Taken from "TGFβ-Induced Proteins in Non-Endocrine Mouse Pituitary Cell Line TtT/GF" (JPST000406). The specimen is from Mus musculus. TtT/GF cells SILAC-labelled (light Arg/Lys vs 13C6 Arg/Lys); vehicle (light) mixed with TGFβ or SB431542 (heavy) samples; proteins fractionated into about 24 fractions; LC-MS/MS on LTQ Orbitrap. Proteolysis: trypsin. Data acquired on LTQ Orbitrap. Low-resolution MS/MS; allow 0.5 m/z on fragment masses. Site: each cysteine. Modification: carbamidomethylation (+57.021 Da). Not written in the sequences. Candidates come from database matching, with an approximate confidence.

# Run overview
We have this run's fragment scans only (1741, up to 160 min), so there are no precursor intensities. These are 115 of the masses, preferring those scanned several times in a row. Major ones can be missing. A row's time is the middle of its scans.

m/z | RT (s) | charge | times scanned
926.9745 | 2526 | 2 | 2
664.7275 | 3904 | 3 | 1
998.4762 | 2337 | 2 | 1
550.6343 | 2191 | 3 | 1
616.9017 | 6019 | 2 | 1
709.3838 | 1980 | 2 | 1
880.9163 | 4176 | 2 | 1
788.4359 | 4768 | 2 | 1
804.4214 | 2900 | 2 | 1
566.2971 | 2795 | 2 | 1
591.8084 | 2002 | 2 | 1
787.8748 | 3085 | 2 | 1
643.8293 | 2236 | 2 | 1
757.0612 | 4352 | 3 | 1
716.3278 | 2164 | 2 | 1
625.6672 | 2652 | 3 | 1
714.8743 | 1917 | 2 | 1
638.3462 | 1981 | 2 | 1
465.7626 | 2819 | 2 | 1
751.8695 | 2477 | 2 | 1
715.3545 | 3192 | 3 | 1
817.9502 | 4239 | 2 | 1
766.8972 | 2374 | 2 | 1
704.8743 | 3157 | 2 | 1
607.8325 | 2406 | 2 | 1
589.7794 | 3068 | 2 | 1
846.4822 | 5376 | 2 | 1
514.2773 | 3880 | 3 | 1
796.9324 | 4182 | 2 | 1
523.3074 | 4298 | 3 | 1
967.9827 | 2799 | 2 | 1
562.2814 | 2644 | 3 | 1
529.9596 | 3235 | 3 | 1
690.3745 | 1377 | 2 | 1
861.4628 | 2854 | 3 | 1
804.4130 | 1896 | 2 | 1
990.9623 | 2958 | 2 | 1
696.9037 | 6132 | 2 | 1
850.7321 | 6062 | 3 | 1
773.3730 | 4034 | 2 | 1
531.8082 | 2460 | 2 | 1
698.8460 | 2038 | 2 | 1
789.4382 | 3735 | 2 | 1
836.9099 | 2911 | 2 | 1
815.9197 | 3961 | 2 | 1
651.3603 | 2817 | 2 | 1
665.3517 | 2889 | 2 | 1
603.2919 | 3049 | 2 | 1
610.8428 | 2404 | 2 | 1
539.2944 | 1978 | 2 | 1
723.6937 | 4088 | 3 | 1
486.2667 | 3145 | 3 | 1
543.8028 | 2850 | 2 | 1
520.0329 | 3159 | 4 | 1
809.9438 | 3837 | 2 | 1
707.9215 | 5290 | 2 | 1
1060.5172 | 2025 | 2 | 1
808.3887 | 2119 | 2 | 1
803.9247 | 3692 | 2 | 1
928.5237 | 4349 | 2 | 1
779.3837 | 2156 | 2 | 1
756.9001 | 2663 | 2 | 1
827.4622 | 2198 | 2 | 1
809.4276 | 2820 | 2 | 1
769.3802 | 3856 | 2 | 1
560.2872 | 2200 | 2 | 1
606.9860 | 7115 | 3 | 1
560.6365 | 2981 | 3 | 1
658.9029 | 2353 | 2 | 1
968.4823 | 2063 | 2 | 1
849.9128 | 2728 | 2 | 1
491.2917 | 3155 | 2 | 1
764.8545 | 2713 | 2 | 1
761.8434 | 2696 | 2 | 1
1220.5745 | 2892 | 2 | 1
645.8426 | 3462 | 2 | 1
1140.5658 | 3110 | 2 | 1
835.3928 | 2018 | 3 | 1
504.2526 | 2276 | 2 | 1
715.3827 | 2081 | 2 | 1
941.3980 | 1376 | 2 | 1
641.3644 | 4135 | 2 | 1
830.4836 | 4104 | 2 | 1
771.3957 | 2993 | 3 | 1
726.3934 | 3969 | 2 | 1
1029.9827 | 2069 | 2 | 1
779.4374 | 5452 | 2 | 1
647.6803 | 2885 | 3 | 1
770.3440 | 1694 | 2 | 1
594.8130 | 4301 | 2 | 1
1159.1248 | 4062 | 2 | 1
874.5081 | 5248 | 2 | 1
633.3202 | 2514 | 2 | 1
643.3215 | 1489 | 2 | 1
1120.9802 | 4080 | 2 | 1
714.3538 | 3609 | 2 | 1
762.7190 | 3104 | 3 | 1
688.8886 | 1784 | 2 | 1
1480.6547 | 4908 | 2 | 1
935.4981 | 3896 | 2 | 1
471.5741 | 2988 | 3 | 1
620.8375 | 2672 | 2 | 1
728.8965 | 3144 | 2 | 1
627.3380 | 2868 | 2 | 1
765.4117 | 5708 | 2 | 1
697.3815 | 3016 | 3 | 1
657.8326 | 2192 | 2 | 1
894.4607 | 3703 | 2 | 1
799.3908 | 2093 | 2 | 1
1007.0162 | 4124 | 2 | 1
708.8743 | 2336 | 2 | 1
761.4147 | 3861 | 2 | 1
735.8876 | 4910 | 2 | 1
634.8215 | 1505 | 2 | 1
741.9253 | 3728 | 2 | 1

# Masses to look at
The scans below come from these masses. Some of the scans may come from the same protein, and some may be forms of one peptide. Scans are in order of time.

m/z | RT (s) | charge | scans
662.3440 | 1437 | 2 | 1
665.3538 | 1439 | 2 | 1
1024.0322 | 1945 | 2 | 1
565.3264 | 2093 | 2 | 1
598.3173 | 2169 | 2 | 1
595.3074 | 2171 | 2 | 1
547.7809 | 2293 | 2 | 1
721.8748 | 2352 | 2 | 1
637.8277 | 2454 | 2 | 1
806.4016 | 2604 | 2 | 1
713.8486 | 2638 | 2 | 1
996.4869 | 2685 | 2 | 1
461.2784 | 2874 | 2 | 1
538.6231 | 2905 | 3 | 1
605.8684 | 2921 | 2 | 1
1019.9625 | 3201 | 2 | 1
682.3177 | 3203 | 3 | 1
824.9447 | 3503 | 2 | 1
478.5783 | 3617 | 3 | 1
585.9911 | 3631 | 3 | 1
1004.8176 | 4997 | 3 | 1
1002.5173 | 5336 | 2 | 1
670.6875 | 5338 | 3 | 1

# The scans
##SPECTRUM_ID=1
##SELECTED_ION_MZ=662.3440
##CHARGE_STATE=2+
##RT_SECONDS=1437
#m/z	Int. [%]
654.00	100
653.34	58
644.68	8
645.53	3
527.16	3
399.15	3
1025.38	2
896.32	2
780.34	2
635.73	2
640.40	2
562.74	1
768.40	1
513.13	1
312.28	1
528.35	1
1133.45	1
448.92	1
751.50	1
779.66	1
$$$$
Peak identities:
y3 +SHR 399.15
y4 +Q 527.16
y8 1025.38
precursor-H2O++ 653.34
y4 isotope 528.35
Plausible peptides:
#1 QAVEQQIQSHR (confident, 99%)
Protein: Kinesin-1 heavy chain (Kif5b, Q61768)

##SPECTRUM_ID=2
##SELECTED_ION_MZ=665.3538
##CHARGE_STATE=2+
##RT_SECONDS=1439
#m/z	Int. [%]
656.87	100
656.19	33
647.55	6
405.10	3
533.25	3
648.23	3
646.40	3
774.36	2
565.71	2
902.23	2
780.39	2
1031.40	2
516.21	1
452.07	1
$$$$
Peak identities:
y3 +SHR[+6.0201] 405.10
y4 +Q 533.25
y5 +I 646.40
precursor-H2O++ 656.19
Plausible peptides:
#1 QAVEQQIQSHR[+6.0201] (confident, 99%)
Protein: Kinesin-1 heavy chain (Kif5b, Q61768)

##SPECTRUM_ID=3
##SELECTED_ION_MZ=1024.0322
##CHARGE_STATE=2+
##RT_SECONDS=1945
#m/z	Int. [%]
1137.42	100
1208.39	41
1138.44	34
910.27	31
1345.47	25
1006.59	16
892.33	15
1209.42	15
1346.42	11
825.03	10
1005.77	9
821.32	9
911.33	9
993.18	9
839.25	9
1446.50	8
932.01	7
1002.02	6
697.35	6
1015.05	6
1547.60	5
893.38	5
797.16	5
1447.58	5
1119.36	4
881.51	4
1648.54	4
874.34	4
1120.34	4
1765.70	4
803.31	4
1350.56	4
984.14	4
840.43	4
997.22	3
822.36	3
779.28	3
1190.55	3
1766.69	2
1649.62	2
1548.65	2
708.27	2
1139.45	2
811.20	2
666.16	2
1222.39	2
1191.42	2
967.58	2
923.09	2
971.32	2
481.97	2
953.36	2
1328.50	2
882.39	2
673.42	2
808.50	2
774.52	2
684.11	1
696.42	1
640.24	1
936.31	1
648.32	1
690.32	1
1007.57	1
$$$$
Peak identities:
y5 640.24
y6 +G 697.35
y8 +QQ 953.36
y10 +PS 1137.42
y11 +A 1208.39
y12 +H 1345.47
y13 +T 1446.50
y14 +T 1547.60
y15 +T 1648.54
y15++ 825.03
y17++ +TI 932.01
b8 839.25
b9 +A 910.27
b12 +PSQ 1222.39
b13 +Q 1350.56
b17 1765.70
y8-NH3 936.31
y10-H2O 1119.36
y11-H2O 1190.55
b8-H2O 821.32
b9-H2O 892.33
a8 811.20
precursor-H2O++ 1015.05
b8-H2O isotope 822.36
b8 isotope 840.43
b9-H2O isotope 893.38
b9 isotope 911.33
y10 isotope 1138.44
y11 isotope 1209.42
y12 isotope 1346.42
y13 isotope 1447.58
y14 isotope 1548.65
y15 isotope 1649.62
b17 isotope 1766.69
Plausible peptides:
#1 IATITTTHAPSQQGTQETR[+6.0201] (confident, 99%)
Protein: Membrane-associated guanylate kinase, WW and PDZ domain-containing protein 1 (Magi1, Q6RHR9)

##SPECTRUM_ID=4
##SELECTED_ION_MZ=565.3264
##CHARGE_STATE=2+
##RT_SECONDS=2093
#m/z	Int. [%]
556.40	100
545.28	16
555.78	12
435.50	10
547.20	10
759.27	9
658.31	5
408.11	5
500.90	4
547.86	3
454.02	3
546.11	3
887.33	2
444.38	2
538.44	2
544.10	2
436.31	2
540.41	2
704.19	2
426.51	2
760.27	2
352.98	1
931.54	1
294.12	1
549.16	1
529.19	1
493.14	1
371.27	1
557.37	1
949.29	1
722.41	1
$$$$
Peak identities:
y3 +NLR[+6.0201] 408.11
y4 +H 545.28
y5 +L 658.31
y6 +T 759.27
y7 +Q 887.33
y7++ 444.38
y8++ +L 500.90
b4-H2O 454.02
y7-H2O++ or y7-NH3++ 435.50
precursor-H2O++ 556.40
y4 isotope 546.11
y6 isotope 760.27
Plausible peptides:
#1 ELQTLHNLR[+6.0201] (confident, 99%)
Protein: Kinesin-1 heavy chain (Kif5b, Q61768) (or a close relative)

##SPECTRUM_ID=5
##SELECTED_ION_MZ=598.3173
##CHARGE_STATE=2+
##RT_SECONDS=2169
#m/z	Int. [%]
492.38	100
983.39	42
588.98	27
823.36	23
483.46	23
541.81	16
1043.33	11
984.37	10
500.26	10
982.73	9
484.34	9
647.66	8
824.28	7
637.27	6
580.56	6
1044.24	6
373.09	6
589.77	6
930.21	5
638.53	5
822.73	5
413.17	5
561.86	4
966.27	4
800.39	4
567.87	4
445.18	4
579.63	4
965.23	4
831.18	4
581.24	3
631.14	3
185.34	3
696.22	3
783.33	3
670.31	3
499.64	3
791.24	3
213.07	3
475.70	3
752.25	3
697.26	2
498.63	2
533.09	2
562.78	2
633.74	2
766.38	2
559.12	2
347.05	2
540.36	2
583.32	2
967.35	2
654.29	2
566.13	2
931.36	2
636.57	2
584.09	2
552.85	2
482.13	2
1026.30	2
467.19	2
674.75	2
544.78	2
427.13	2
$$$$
Peak identities:
y3 +FIK[+6.0201] 413.17
y4 +S 500.26
y5 +H 637.27
y6 +E 766.38
y7 +G 823.36
y8 +C 983.39
y8++ 492.38
y9++ +V 541.81
b2 +LV 213.07
b3 +C 373.09
b5 +GE 559.12
b6 +H 696.22
b7 +S 783.33
b8 +F 930.21
b9 +I 1043.33
y8-NH3 966.27
precursor-H2O++ 588.98
y7 isotope 824.28
b8 isotope 931.36
y8-NH3 isotope 967.35
y8 isotope 984.37
b9 isotope 1044.24
Plausible peptides:
#1 LVCGEHSFIK[+6.0201] (confident, 99%)
Protein: Interferon-activable protein 204 (Ifi204, P0DOV2)

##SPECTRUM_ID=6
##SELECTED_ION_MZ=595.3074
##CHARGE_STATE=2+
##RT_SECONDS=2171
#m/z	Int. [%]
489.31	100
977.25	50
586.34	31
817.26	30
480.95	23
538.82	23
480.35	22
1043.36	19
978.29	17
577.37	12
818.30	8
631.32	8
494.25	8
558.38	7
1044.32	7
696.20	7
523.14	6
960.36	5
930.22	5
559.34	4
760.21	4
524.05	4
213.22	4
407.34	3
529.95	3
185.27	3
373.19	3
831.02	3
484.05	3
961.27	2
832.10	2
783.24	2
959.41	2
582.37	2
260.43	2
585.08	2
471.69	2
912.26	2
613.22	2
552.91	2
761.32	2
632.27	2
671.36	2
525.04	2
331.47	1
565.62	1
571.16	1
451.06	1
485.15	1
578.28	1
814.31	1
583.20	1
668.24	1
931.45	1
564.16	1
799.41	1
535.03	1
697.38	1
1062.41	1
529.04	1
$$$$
Compared with scan 5, the neutral mass is about 6.02 Da lighter. Shared peaks include scan 5's b2, b3, b6, b7, b8 and b9. Moved by the same mass: scan 5's y3 to 407.34, y4 to 494.25, y5 to 631.32, y6 to 760.21, y7 to 817.26.
Peak identities:
y3 +FIK 407.34
y4 +S 494.25
y5 +H 631.32
y6 +E 760.21
y7 +G 817.26
y8 +C 977.25
y8++ 489.31
y9++ +V 538.82
b2 +LV 213.22
b3 +C 373.19
b6 +GEH 696.20
b7 +S 783.24
b8 +F 930.22
b9 +I 1043.36
y8-H2O 959.41
y8-NH3 960.36
y8-H2O++ 480.35
precursor-H2O++ 586.34
y5 isotope 632.27
b6 isotope 697.38
y6 isotope 761.32
y7 isotope 818.30
y8-NH3 isotope 961.27
y8 isotope 978.29
b9 isotope 1044.32
Plausible peptides:
#1 LVCGEHSFIK (confident, 99%)
Protein: Interferon-activable protein 204 (Ifi204, P0DOV2)

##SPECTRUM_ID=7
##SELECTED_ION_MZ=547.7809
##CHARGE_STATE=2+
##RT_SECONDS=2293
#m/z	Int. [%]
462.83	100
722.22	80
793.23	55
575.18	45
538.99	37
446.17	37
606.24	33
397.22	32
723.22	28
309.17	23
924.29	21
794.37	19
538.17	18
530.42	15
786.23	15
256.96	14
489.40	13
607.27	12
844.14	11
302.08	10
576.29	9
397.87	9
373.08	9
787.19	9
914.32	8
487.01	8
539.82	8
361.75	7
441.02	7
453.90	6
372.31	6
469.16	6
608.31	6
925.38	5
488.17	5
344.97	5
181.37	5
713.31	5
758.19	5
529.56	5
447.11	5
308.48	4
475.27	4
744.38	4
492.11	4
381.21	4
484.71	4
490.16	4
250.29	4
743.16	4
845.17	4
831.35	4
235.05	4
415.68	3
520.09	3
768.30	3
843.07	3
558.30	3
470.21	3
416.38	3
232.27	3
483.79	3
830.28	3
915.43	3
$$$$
Peak identities:
y2 +QR[+6.0201] 309.17
y3 +H 446.17
y4 +E 575.18
y5 +F 722.22
y6 +A 793.23
y6++ 397.22
y7 +M 924.29
y7++ 462.83
b3 +GLM 302.08
b4 +A 373.08
b5 +F 520.09
b7 +EH 786.23
b8 +Q 914.32
b7-H2O 768.30
a5 492.11
precursor-H2O++ 538.99
y3 isotope 447.11
y4 isotope 576.29
y5 isotope 723.22
b7 isotope 787.19
y6 isotope 794.37
b8 isotope 915.43
y7 isotope 925.38
Plausible peptides:
#1 GLMAFEHQR[+6.0201] (confident, 99%)
Protein: Neutral alpha-glucosidase AB (Ganab, Q8BHN3)

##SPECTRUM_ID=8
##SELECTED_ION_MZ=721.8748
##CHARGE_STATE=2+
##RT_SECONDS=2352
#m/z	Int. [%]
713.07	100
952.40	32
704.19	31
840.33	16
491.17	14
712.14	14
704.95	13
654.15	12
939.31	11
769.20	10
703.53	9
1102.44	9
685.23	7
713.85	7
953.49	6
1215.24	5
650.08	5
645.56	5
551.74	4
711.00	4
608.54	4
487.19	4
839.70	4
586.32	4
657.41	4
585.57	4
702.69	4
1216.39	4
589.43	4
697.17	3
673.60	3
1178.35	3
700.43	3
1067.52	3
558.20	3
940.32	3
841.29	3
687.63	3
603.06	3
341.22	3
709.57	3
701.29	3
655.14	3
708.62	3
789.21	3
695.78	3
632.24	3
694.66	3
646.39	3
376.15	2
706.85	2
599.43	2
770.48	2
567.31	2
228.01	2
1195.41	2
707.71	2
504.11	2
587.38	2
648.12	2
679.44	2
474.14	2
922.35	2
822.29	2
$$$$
Peak identities:
y4 567.31
y5 +S 654.15
y6 +D 769.20
y7 +A 840.33
y8 +V 939.31
y9 +Y 1102.44
b2 +QV 228.01
b3 +L 341.22
b4 +Y 504.11
b7 +VAD 789.21
y7-H2O 822.29
y8-NH3 922.35
b4-NH3 487.19
b5-NH3 586.32
precursor-H2O++ 713.07
y5 isotope 655.14
y7 isotope 841.29
y8 isotope 940.32
Plausible peptides:
#1 QVLYVADSYNHK[+6.0201] (confident, 99%)
Protein: NHL repeat-containing protein 2 (Nhlrc2, Q8BZW8)

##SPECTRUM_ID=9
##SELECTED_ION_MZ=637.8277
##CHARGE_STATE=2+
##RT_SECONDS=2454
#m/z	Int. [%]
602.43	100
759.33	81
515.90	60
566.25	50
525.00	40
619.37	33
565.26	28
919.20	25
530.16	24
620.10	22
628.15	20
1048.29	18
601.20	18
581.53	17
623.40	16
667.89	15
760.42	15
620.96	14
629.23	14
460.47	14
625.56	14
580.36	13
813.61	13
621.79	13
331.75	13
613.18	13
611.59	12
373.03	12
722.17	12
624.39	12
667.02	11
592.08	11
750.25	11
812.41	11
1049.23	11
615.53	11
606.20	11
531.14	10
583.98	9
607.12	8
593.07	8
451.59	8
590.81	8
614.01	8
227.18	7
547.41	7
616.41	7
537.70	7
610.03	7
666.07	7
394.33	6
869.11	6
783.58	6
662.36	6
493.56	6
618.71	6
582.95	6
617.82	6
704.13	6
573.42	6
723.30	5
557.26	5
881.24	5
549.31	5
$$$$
Peak identities:
y4 525.00
y5++ +H 331.75
y6 +P 759.33
y7 +C 919.20
y8 +E 1048.29
b2 +LL 227.18
b4 +EC 515.90
b5 +P 613.18
b6 +H 750.25
b7 +M 881.24
y6 isotope 760.42
y8 isotope 1049.23
Plausible peptides:
#1 LLECPHMNVR[+6.0201] (confident, 99%)
Protein: Importin-4 (Ipo4, Q8VI75)

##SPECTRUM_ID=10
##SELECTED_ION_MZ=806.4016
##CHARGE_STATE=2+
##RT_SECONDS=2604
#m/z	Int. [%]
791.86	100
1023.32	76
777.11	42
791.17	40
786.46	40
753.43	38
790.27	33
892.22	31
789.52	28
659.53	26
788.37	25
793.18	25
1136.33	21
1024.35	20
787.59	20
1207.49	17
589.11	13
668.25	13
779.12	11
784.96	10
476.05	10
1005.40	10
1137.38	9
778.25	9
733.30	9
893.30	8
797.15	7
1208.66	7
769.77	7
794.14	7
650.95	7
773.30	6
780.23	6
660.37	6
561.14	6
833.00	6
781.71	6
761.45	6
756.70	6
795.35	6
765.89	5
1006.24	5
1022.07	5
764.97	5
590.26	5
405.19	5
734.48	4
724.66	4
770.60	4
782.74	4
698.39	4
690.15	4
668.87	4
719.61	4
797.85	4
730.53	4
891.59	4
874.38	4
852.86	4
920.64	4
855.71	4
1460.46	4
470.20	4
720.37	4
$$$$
Peak identities:
y6 690.15
y7 +S 777.11
y8 +D 892.22
y9 +M 1023.32
y10 +I 1136.33
y11 +A 1207.49
y12++ +Q 668.25
y13++ +L 724.66
b4 476.05
b5 +I 589.11
y8-H2O 874.38
a5 561.14
b5 isotope 590.26
y7 isotope 778.25
y8 isotope 893.30
y9 isotope 1024.35
y10 isotope 1137.38
y11 isotope 1208.66
Plausible peptides:
#1 YLQAIMDSNAQSHK[+6.0201] (confident, 99%)
Protein: Phosphatidylinositol-3,5-bisphosphate 3-phosphatase MTMR2 (Mtmr2, Q9Z2D1)

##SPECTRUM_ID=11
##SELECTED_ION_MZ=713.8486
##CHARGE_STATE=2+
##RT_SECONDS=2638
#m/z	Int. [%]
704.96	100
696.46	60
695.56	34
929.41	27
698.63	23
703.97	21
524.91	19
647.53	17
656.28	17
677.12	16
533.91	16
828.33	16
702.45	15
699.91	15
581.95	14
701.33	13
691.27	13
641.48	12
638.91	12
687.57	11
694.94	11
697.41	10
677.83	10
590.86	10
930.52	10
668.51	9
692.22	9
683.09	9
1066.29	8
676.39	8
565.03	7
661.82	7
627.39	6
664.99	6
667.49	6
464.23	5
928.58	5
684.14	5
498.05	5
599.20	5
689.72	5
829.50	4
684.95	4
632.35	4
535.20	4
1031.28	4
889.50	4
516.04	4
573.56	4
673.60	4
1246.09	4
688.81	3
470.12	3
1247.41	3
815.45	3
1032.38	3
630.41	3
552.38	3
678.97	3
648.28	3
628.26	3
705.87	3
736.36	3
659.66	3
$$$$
Peak identities:
y4 464.23
y5 +Y 627.39
y7 +NS 828.33
y8 +T 929.41
y9++ +H 533.91
y10++ +N 590.86
y11++ +M 656.28
b4 498.05
b5 +T 599.20
y9-H2O++ 524.91
y11-H2O++ 647.53
a4 470.12
y6-H2O or b6-NH3 696.46
precursor-H2O++ 704.96
y5 isotope 628.26
y7 isotope 829.50
y8 isotope 930.52
Plausible peptides:
#1 DMNHTNSYGIIR[+6.0201] (confident, 99%)
Protein: Pre-mRNA-processing-splicing factor 8 (Prpf8, Q99PV0)

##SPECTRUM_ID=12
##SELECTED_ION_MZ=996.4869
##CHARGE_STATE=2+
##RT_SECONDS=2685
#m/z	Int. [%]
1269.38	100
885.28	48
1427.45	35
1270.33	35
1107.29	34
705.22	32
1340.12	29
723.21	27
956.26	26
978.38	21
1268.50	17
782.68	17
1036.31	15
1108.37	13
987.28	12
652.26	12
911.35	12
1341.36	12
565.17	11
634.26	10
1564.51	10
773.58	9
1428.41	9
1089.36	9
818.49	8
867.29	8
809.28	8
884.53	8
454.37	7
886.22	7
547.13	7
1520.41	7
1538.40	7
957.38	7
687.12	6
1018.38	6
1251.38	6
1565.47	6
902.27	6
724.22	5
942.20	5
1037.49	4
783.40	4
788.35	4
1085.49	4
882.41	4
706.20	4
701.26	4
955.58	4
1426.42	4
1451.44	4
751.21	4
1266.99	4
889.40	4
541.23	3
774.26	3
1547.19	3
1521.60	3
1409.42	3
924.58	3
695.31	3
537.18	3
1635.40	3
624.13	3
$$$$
Peak identities:
y5 541.23
y6 +C 701.26
y8 +PS 885.28
y9 +A 956.26
y12 +PSE 1269.38
y14 +SA 1427.45
y15 +H 1564.51
y15++ 782.68
y18++ +SVA 911.35
b6 565.17
b7 +S 652.26
b8 +A 723.21
b11 +PSE 1036.31
b12 +A 1107.29
b15 +PSC 1451.44
b16 +S 1538.40
y8-H2O 867.29
y12-H2O 1251.38
y14-H2O 1409.42
y15-H2O++ 773.58
y18-H2O++ 902.27
b6-H2O 547.13
b7-H2O 634.26
b8-H2O 705.22
b10-H2O 889.40
b11-H2O 1018.38
b12-H2O 1089.36
b16-H2O 1520.41
a6 537.18
a7 624.13
a8 695.31
y16++ or b17++ 818.49
precursor-H2O++ 987.28
b8 isotope 724.22
y8 isotope 886.22
y9 isotope 957.38
b11 isotope 1037.49
b12 isotope 1108.37
y12 isotope 1270.33
y14 isotope 1428.41
b16-H2O isotope 1521.60
y15 isotope 1565.47
Plausible peptides:
#1 VASVAHSAPSEAPSCSPFGK[+6.0201] (confident, 99%)
Protein: 55 kDa erythrocyte membrane protein (Mpp1, P70290)

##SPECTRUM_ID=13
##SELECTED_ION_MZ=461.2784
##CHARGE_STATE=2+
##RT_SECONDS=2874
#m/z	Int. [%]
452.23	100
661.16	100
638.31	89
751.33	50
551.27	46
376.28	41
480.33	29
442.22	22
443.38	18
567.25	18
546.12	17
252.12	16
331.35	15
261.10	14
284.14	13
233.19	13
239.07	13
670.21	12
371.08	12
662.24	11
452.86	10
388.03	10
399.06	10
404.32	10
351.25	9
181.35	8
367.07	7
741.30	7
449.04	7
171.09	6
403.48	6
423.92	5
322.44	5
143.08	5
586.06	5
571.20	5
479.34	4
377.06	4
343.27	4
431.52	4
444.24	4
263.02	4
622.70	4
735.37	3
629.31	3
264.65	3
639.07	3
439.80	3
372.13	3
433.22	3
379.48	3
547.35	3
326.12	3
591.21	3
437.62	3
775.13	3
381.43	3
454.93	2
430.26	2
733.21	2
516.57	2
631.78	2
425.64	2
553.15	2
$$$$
Peak identities:
y2 +AR[+6.0201] 252.12
y3 +V 351.25
y4 +E 480.33
y5 +A 551.27
y6 +S 638.31
y7 +L 751.33
y7++ 376.28
b2 +GL 171.09
b3 +L 284.14
b4 +S 371.08
b5 +A 442.22
b6 +E 571.20
b7 +V 670.21
b8 +A 741.30
b6-H2O 553.15
a2 143.08
precursor-H2O++ 452.23
b4 isotope 372.13
Plausible peptides:
#1 GLLSAEVAR[+6.0201] (confident, 99%)
Protein: Plectin (Plec, Q9QXS1)

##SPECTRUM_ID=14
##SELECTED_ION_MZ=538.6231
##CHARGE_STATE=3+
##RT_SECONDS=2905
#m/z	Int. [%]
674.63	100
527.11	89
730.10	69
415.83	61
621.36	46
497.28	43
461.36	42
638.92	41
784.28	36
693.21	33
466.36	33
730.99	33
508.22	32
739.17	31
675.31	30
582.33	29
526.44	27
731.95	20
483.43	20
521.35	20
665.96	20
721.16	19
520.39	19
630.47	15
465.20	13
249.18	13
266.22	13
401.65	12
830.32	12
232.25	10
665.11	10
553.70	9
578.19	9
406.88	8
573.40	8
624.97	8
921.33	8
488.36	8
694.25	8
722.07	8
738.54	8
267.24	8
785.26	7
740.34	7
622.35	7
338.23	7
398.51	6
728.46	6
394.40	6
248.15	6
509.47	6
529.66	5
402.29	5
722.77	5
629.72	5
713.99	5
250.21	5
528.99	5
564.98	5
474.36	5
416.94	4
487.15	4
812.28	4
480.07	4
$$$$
Peak identities:
y3 +ANK[+6.0201] 338.23
y5 +GL 508.22
y6 +L 621.36
y7 +Y 784.28
y8 +H 921.33
y8++ 461.36
y12++ 675.31
y13++ +Q 739.17
b4 465.20
b5 +I 578.19
b6 +D 693.21
b7 +H 830.32
b7++ 415.83
b8++ +Y 497.28
b9++ +L 553.70
b10++ +G 582.33
b11++ +L 638.92
b7-H2O 812.28
b10-H2O++ 573.40
y12-H2O++ or b12-NH3++ 665.96
y6 isotope 622.35
b6 isotope 694.25
y7 isotope 785.26
Plausible peptides:
#1 HQAQIDHYLGLANK[+6.0201] (confident, 99%)
Protein: Reticulon-4 (Rtn4, Q99P72)

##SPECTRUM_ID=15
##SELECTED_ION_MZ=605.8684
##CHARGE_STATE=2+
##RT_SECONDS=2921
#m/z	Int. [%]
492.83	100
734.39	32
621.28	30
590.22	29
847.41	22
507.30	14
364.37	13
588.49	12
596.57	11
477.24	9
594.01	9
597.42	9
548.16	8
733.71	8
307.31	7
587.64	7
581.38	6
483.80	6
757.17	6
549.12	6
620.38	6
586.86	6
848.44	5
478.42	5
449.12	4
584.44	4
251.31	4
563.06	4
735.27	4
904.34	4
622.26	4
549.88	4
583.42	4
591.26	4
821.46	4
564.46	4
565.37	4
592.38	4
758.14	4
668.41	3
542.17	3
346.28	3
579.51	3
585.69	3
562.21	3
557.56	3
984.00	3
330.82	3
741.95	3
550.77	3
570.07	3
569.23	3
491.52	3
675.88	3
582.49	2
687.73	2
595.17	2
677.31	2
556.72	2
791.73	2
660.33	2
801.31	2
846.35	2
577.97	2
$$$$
Peak identities:
y3 +GPK[+6.0201] 307.31
y6 +GQE 621.28
y7 +L 734.39
y8 +L 847.41
y9++ +H 492.83
b3 +ILH 364.37
b4 +L 477.24
b5 +L 590.22
b3-H2O 346.28
precursor-H2O++ 596.57
b5 isotope 591.26
y6 isotope 622.26
y7 isotope 735.27
y8 isotope 848.44
Plausible peptides:
#1 ILHLLGQEGPK[+6.0201] (confident, 99%)
Protein: Coatomer subunit gamma-1 (Copg1, Q9QZE5)

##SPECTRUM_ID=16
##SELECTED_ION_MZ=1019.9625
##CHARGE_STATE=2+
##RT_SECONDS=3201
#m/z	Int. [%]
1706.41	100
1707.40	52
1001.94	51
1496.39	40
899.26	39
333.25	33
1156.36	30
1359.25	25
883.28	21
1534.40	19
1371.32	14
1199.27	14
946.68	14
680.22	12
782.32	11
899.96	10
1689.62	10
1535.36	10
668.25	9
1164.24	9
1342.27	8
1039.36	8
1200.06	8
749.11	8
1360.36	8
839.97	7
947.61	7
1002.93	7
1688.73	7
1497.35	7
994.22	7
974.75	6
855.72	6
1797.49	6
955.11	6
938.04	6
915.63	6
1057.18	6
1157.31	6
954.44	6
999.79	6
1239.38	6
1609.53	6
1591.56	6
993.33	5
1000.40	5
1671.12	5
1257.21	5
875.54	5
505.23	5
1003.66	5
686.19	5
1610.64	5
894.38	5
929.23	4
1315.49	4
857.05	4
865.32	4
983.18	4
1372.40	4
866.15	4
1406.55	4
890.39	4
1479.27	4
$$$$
Peak identities:
y2 +WK 333.25
y4 +GD 505.23
y5 +Y 668.25
y6 +N 782.32
y7 +T 883.28
y9 +GV 1039.36
y10 +C 1199.27
y11 +C 1359.25
y12 +H 1496.39
y13 +L 1609.53
y14++ +T 855.72
y15 +S 1797.49
y15++ 899.26
b6 680.22
b8 +CC 1000.40
b9 +G 1057.18
b10 +V 1156.36
b12 +TN 1371.32
b13 +Y 1534.40
b15 +GD 1706.41
b16++ +W 946.68
y7-H2O 865.32
y11-NH3 1342.27
b8-NH3 983.18
b11-H2O 1239.38
b15-H2O 1688.73
b15-NH3 1689.62
b10 isotope 1157.31
y11 isotope 1360.36
b12 isotope 1372.40
y12 isotope 1497.35
b13 isotope 1535.36
y13 isotope 1610.64
b15 isotope 1707.40
Plausible peptides:
#1 IQSTLHCCGVTNYGDWK (confident, 99%)
Protein: Tetraspanin-6 (Tspan6, O70401)

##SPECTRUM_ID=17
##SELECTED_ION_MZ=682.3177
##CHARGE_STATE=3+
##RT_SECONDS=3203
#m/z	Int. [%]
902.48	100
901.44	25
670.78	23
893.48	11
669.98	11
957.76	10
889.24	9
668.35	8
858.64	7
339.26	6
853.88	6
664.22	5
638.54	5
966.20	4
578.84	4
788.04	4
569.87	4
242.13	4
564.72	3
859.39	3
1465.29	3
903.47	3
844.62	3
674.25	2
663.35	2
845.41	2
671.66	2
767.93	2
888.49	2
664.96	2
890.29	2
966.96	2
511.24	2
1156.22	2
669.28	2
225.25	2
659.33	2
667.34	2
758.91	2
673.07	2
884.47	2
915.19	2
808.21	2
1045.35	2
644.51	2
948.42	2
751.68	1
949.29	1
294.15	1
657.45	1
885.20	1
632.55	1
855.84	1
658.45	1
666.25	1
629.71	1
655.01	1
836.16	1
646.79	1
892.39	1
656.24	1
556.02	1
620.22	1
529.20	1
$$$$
Relative to scan 16, this peptide measures about 6.02 Da heavier. Shifted by that mass, divided by the ion's charge: scan 16's y2 to 339.26, y4 to 511.24, y5 to 674.25, y7 to 889.24, y15++ to 902.48.
Peak identities:
y2 +WK[+6.0201] 339.26
y4 +GD 511.24
y5 +Y 674.25
y7 +TN 889.24
y15++ 902.48
b2 +IQ 242.13
b10++ 578.84
b13++ +TNY 767.93
b15++ +GD 853.88
y15-H2O++ 893.48
b6-NH3 663.35
b10-H2O++ 569.87
y16-H2O++ or y16-NH3++ 957.76
y7 isotope 890.29
Plausible peptides:
#1 IQSTLHCCGVTNYGDWK[+6.0201] (confident, 99%)
Protein: Tetraspanin-6 (Tspan6, O70401)

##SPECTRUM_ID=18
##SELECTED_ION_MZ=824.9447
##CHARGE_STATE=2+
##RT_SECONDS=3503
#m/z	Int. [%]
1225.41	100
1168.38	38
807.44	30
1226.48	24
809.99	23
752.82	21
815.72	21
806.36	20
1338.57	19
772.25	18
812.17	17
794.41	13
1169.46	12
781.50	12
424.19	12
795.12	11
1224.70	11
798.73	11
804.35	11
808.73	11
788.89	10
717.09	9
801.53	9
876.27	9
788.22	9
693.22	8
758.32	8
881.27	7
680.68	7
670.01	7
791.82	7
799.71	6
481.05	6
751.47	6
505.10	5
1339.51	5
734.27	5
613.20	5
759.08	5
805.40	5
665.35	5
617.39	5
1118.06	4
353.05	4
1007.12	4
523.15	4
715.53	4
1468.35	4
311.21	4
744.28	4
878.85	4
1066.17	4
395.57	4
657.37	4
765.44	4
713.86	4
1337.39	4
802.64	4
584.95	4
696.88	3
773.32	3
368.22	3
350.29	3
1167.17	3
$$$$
Peak identities:
y4 523.15
y6 +AV 693.22
y10 1168.38
y10++ 584.95
y11 +G 1225.41
y11++ 613.20
y12 +I 1338.57
y12++ 670.01
b4 311.21
b5 +I 424.19
b6 +G 481.05
y4-H2O 505.10
y7-NH3 804.35
precursor-H2O++ 815.72
y7-NH3 isotope 805.40
y10 isotope 1169.46
y11 isotope 1226.48
y12 isotope 1339.51
Plausible peptides:
#1 APAAIGPYSQAVQVDR[+6.0201] (likely, 75%)
#2 something else (unlikely, 25%)
Protein: 2-iminobutanoate/2-iminopropanoate deaminase (Rida, P52760), if the peptide is right

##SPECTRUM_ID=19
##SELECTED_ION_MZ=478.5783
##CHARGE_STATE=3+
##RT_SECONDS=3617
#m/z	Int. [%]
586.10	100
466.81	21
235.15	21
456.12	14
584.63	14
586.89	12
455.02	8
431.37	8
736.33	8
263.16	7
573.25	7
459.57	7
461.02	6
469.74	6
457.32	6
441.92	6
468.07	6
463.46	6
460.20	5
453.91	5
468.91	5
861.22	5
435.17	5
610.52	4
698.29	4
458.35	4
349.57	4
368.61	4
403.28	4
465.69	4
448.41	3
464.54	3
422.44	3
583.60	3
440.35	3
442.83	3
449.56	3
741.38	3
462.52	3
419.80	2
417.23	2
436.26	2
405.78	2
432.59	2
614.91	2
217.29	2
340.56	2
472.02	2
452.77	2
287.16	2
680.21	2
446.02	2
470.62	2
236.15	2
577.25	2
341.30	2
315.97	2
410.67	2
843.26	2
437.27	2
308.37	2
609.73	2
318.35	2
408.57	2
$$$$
Peak identities:
y3 +SYK[+6.0201] 403.28
y5 +VA 573.25
y6 +Y 736.33
y10++ 586.10
b2 +DF 263.16
b6 698.29
b7 +Y 861.22
y4-H2O 456.12
a2 235.15
Plausible peptides:
#1 DFGHIQYVASYK[+6.0201] (confident, 99%)
Protein: Lactadherin (Mfge8, P21956)

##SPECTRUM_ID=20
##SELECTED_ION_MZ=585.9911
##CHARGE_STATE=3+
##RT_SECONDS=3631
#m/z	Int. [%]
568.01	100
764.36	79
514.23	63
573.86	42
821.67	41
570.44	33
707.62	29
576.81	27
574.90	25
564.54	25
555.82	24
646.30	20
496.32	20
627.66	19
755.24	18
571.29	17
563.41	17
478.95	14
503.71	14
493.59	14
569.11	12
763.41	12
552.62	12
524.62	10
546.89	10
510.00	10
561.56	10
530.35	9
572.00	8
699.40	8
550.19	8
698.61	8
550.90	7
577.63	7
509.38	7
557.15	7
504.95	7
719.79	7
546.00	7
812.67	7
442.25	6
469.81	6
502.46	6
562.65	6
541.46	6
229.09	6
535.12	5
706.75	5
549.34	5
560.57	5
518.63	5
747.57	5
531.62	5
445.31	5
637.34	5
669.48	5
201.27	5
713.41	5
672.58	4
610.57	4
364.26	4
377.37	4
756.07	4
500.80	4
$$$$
Peak identities:
y5 549.34
y6 +P 646.30
y7 +T 747.57
y14++ 764.36
y14+++ 510.00
y15++ +D 821.67
b2 +ID 229.09
b8++ 469.81
b10++ +AT 555.82
b9-H2O++ 496.32
b10-H2O++ 546.89
Plausible peptides:
#1 IDICNHQGATPLVLAK[+6.0201] (confident, 99%)
Protein: Ankyrin repeat domain-containing protein 46 (Ankrd46, Q8BTZ5)

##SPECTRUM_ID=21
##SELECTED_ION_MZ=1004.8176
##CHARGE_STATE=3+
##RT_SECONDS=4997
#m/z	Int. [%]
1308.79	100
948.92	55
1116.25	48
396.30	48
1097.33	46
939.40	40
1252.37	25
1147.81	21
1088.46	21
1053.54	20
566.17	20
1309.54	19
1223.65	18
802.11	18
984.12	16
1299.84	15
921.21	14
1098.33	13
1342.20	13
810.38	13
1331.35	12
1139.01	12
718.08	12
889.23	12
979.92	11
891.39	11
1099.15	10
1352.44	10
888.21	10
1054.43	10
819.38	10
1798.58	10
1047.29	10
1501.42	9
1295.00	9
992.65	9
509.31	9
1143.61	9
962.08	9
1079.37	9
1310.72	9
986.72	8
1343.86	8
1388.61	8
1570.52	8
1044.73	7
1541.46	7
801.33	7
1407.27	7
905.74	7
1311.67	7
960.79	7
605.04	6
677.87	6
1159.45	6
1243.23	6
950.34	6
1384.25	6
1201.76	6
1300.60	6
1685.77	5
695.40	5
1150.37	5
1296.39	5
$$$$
Peak identities:
y3 +SQR[+6.0201] 396.30
y4 +I 509.31
y5 +G 566.17
y6 +E 695.40
y7 +D 810.38
y8 +E 939.40
y10 +SA 1097.33
y14 1541.46
y17++ +PEE 948.92
y21++ 1147.81
b5 605.04
b6 +L 718.08
b7 +T 819.38
b10 +SPL 1116.25
b14 1570.52
b15 +D 1685.77
b21++ 1159.45
b23++ +EG 1252.37
b24++ +I 1308.79
b25++ +S 1352.44
y8-H2O 921.21
y10-H2O 1079.37
y16-H2O++ 891.39
y21-H2O++ 1139.01
b7-H2O 801.33
b7-NH3 802.11
b8-H2O 888.21
b8-NH3 889.23
b21-H2O++ 1150.37
a10 or y20-H2O++ 1088.46
y10 isotope 1098.33
Plausible peptides:
#1 VLDNYLTSPLPEEVDETSAEDEGISQR[+6.0201] (confident, 99%)
Protein: Chloride intracellular channel protein 1 (Clic1, Q9Z1Q5)

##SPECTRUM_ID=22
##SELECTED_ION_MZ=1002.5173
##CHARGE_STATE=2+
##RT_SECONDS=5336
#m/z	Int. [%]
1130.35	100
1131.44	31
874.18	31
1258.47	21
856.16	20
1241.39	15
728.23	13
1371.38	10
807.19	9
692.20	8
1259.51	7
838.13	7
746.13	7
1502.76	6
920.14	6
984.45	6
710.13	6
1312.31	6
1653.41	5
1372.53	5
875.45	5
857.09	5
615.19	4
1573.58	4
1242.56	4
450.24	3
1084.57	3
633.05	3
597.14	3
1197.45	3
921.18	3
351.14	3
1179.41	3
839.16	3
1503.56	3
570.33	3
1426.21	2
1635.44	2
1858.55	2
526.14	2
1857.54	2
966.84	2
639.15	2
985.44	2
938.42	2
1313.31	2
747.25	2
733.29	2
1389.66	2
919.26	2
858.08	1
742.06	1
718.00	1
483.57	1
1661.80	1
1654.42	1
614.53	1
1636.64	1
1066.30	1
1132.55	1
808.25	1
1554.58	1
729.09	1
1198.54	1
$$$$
Peak identities:
y3 +GFK 351.14
y4 +V 450.24
y6 +NQ 692.20
y7 +D 807.19
y8 +L 920.14
y10 +PL 1130.35
y11 +Q 1258.47
y12 +L 1371.38
y14 +AM 1573.58
b8 633.05
b9 +L 746.13
b10 +Q 874.18
b13 +PLL 1197.45
b14 +D 1312.31
b16 +NQ 1554.58
b19 +VGF 1857.54
y11-NH3 1241.39
b9-H2O 728.23
b10-H2O 856.16
b12-H2O 1066.30
b13-H2O 1179.41
b9-H2O isotope 729.09
b9 isotope 747.25
y7 isotope 808.25
y8 isotope 921.18
y10 isotope 1131.44
b13 isotope 1198.54
y11-NH3 isotope 1242.56
y11 isotope 1259.51
b14 isotope 1313.31
y12 isotope 1372.53
b19 isotope 1858.55
Plausible peptides:
#1 AGGSASAMLQPLLDNQVGFK (confident, 99%)
Protein: Proteasome subunit beta type-1 (Psmb1, O09061)

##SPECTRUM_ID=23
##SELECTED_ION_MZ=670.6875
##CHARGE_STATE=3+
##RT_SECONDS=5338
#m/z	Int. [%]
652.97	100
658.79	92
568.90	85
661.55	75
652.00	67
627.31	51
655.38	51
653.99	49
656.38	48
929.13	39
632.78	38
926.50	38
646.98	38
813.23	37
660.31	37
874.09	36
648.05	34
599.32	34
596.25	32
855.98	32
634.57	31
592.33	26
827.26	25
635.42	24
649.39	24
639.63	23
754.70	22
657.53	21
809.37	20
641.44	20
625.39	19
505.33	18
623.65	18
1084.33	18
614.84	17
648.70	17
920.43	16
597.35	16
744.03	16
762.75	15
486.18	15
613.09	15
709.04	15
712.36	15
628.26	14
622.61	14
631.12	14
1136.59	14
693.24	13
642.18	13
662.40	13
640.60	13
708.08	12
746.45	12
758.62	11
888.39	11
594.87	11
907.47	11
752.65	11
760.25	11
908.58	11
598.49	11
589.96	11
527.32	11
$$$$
Against scan 22, the neutral mass is about 6.02 Da heavier. Recurring here: scan 22's b10. Moved by the same mass: that scan's y7 to 813.23, y8 to 926.50, y10 to 1136.59.
Peak identities:
y7 813.23
y8 +L 926.50
y10 +PL 1136.59
y10++ 568.90
y11++ +Q 632.78
y13++ +ML 754.70
b10 874.09
b11++ +P 486.18
b12 +L 1084.33
b13++ +L 599.32
b17++ 827.26
b18++ +G 855.98
b19++ +F 929.13
b19-H2O++ 920.43
Plausible peptides:
#1 AGGSASAMLQPLLDNQVGFK[+6.0201] (likely, 80%)
#2 something else (unlikely, 20%)
Protein: Proteasome subunit beta type-1 (Psmb1, O09061), if the peptide is right

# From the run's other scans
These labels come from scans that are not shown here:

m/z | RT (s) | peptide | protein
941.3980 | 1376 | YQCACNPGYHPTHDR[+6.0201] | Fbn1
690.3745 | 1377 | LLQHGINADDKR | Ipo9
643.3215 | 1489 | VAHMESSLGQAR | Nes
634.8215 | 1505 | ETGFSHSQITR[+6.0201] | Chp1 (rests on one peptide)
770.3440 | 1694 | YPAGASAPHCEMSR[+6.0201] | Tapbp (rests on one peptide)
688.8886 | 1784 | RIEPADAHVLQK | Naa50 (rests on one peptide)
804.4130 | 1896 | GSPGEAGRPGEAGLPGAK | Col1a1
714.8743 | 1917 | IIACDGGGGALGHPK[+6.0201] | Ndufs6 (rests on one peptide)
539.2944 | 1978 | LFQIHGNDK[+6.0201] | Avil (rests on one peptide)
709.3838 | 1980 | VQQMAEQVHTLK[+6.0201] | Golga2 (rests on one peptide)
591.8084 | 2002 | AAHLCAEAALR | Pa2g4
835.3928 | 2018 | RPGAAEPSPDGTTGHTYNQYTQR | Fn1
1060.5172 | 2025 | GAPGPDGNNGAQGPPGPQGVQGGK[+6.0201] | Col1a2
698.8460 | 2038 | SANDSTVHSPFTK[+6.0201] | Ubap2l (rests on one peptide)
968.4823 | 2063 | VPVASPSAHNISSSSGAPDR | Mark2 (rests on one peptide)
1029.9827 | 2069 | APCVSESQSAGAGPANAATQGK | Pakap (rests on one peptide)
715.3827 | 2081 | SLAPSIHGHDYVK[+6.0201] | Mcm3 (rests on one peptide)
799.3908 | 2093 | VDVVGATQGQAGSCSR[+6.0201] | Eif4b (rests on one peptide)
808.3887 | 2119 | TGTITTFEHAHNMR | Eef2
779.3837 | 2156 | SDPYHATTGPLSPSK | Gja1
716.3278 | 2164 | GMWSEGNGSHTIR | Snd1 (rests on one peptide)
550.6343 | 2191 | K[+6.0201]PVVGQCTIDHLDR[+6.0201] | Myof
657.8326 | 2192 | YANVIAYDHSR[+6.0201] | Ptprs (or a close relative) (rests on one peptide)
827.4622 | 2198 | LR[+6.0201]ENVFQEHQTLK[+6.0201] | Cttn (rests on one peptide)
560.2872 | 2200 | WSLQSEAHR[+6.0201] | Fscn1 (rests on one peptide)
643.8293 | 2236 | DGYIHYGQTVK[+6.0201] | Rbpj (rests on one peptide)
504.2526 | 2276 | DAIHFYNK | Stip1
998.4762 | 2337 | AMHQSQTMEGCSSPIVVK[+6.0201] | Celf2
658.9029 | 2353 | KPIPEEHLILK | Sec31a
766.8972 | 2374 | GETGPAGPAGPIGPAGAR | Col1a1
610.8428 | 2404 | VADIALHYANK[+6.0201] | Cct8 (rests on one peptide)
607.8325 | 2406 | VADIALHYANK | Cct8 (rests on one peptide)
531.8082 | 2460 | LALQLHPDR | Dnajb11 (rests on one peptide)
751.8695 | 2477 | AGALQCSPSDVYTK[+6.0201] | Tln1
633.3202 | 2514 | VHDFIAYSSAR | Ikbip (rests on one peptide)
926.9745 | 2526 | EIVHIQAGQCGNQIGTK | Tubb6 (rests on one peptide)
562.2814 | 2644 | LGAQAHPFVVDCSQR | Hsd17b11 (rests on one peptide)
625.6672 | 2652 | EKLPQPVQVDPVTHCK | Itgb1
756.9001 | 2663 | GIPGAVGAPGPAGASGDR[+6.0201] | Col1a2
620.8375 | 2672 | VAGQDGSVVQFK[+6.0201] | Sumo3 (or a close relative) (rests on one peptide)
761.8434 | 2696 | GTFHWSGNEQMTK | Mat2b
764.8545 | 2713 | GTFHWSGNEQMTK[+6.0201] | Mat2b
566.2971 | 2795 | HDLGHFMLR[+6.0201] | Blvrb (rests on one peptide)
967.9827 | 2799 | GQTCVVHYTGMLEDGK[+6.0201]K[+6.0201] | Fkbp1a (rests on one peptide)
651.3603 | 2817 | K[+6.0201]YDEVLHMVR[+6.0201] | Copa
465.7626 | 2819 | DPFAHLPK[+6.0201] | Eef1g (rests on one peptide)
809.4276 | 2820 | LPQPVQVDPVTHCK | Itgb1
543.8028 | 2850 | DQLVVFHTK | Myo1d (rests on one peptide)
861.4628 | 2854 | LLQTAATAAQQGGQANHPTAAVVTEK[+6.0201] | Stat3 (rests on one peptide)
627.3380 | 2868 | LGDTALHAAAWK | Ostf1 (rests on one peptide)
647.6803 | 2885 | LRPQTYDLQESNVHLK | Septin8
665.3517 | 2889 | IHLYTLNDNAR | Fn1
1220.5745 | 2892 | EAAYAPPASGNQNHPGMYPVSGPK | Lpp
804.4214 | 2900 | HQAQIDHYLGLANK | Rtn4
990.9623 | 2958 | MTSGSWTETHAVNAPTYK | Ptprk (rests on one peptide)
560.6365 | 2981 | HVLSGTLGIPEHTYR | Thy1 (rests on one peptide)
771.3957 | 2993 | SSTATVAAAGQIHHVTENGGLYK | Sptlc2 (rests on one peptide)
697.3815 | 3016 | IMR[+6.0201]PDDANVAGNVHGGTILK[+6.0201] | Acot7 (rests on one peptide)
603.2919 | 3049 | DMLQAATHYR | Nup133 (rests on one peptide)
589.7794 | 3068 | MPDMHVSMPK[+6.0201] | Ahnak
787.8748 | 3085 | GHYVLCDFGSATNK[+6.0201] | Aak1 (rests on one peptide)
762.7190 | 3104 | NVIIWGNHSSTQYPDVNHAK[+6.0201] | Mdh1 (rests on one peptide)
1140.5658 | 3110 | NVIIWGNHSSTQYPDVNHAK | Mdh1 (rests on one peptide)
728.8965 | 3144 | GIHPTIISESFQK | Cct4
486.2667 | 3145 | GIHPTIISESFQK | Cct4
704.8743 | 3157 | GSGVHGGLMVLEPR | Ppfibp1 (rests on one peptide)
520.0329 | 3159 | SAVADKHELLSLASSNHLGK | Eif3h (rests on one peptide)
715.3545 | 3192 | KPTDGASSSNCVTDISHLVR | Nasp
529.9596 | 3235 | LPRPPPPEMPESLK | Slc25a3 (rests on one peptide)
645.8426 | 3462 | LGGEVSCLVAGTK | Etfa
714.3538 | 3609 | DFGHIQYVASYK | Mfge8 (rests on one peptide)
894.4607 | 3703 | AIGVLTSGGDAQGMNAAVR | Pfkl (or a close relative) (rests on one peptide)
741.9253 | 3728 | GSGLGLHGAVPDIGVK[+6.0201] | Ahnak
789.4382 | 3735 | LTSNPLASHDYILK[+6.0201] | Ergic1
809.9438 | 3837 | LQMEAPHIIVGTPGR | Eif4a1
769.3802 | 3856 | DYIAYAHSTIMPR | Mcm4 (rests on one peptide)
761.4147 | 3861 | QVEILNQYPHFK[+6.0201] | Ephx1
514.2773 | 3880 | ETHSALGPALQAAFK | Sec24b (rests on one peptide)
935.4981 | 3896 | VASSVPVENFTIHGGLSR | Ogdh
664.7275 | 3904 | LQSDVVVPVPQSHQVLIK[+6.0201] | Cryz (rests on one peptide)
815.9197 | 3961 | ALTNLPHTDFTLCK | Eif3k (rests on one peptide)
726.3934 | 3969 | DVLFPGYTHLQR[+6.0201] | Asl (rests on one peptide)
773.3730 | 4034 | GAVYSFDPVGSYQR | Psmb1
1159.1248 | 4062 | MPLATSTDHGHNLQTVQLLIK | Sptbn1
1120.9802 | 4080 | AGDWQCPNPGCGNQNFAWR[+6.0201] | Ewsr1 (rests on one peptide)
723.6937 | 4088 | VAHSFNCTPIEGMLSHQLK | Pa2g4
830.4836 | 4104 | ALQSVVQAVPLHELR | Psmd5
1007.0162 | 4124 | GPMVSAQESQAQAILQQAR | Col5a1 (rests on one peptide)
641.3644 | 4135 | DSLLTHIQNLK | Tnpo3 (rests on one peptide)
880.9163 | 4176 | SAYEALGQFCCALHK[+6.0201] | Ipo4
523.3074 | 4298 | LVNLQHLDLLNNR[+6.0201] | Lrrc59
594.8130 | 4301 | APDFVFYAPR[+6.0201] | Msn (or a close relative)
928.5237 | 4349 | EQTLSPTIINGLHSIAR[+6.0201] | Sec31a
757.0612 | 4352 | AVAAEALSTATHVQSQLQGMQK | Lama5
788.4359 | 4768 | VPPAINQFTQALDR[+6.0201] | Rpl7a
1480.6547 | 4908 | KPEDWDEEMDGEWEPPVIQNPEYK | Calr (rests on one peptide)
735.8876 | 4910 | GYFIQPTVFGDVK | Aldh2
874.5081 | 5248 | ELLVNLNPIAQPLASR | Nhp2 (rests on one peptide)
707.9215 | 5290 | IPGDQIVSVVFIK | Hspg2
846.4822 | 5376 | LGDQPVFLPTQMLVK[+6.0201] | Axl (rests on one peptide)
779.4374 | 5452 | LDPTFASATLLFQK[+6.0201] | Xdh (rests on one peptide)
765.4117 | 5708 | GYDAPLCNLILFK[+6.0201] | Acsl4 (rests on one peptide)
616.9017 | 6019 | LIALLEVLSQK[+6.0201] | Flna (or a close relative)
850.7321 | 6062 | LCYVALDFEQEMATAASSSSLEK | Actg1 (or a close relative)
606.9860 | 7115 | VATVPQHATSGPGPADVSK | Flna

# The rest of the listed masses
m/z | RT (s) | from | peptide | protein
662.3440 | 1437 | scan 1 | QAVEQQIQSHR | Kif5b
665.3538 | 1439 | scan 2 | QAVEQQIQSHR[+6.0201] | Kif5b
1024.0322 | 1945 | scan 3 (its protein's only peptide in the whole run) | IATITTTHAPSQQGTQETR[+6.0201] | Magi1 (rests on one peptide)
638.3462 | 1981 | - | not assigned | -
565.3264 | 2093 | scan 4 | ELQTLHNLR[+6.0201] | Kif5b (or a close relative)
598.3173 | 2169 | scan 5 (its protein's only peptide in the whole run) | LVCGEHSFIK[+6.0201] | Ifi204 (rests on one peptide)
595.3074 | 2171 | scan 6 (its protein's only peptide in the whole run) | LVCGEHSFIK | Ifi204 (rests on one peptide)
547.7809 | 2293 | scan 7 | GLMAFEHQR[+6.0201] | Ganab
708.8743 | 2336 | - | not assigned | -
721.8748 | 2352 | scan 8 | QVLYVADSYNHK[+6.0201] | Nhlrc2
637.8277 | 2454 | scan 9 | LLECPHMNVR[+6.0201] | Ipo4
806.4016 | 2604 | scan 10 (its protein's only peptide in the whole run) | YLQAIMDSNAQSHK[+6.0201] | Mtmr2 (rests on one peptide)
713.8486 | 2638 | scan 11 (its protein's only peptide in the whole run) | DMNHTNSYGIIR[+6.0201] | Prpf8 (rests on one peptide)
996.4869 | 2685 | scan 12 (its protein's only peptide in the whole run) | VASVAHSAPSEAPSCSPFGK[+6.0201] | Mpp1 (rests on one peptide)
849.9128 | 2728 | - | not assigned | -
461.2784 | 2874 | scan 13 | GLLSAEVAR[+6.0201] | Plec
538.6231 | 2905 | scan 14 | HQAQIDHYLGLANK[+6.0201] | Rtn4
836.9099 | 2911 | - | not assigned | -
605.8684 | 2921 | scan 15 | ILHLLGQEGPK[+6.0201] | Copg1
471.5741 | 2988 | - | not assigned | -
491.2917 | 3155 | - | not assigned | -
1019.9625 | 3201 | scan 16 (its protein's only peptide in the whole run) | IQSTLHCCGVTNYGDWK | Tspan6 (rests on one peptide)
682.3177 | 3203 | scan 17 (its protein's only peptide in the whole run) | IQSTLHCCGVTNYGDWK[+6.0201] | Tspan6 (rests on one peptide)
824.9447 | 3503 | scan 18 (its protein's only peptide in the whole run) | APAAIGPYSQAVQVDR[+6.0201] (uncertain) | Rida, if the peptide is right (rests on one peptide)
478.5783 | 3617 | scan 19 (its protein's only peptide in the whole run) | DFGHIQYVASYK[+6.0201] | Mfge8 (rests on one peptide)
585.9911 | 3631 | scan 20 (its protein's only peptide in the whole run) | IDICNHQGATPLVLAK[+6.0201] | Ankrd46 (rests on one peptide)
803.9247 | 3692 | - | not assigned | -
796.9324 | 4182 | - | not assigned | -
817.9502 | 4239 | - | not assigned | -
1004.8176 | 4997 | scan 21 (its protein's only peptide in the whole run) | VLDNYLTSPLPEEVDETSAEDEGISQR[+6.0201] | Clic1 (rests on one peptide)
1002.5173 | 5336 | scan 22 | AGGSASAMLQPLLDNQVGFK | Psmb1
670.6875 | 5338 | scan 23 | AGGSASAMLQPLLDNQVGFK[+6.0201] (uncertain) | Psmb1, if the peptide is right
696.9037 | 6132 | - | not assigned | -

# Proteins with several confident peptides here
- Scans 1, 2 and 4: 2 peptides of Kinesin-1 heavy chain (Kif5b, Q61768). These scans cover residues 699-709 and 792-800 of its 963 residues. 1 of the peptides could also come from a close relative.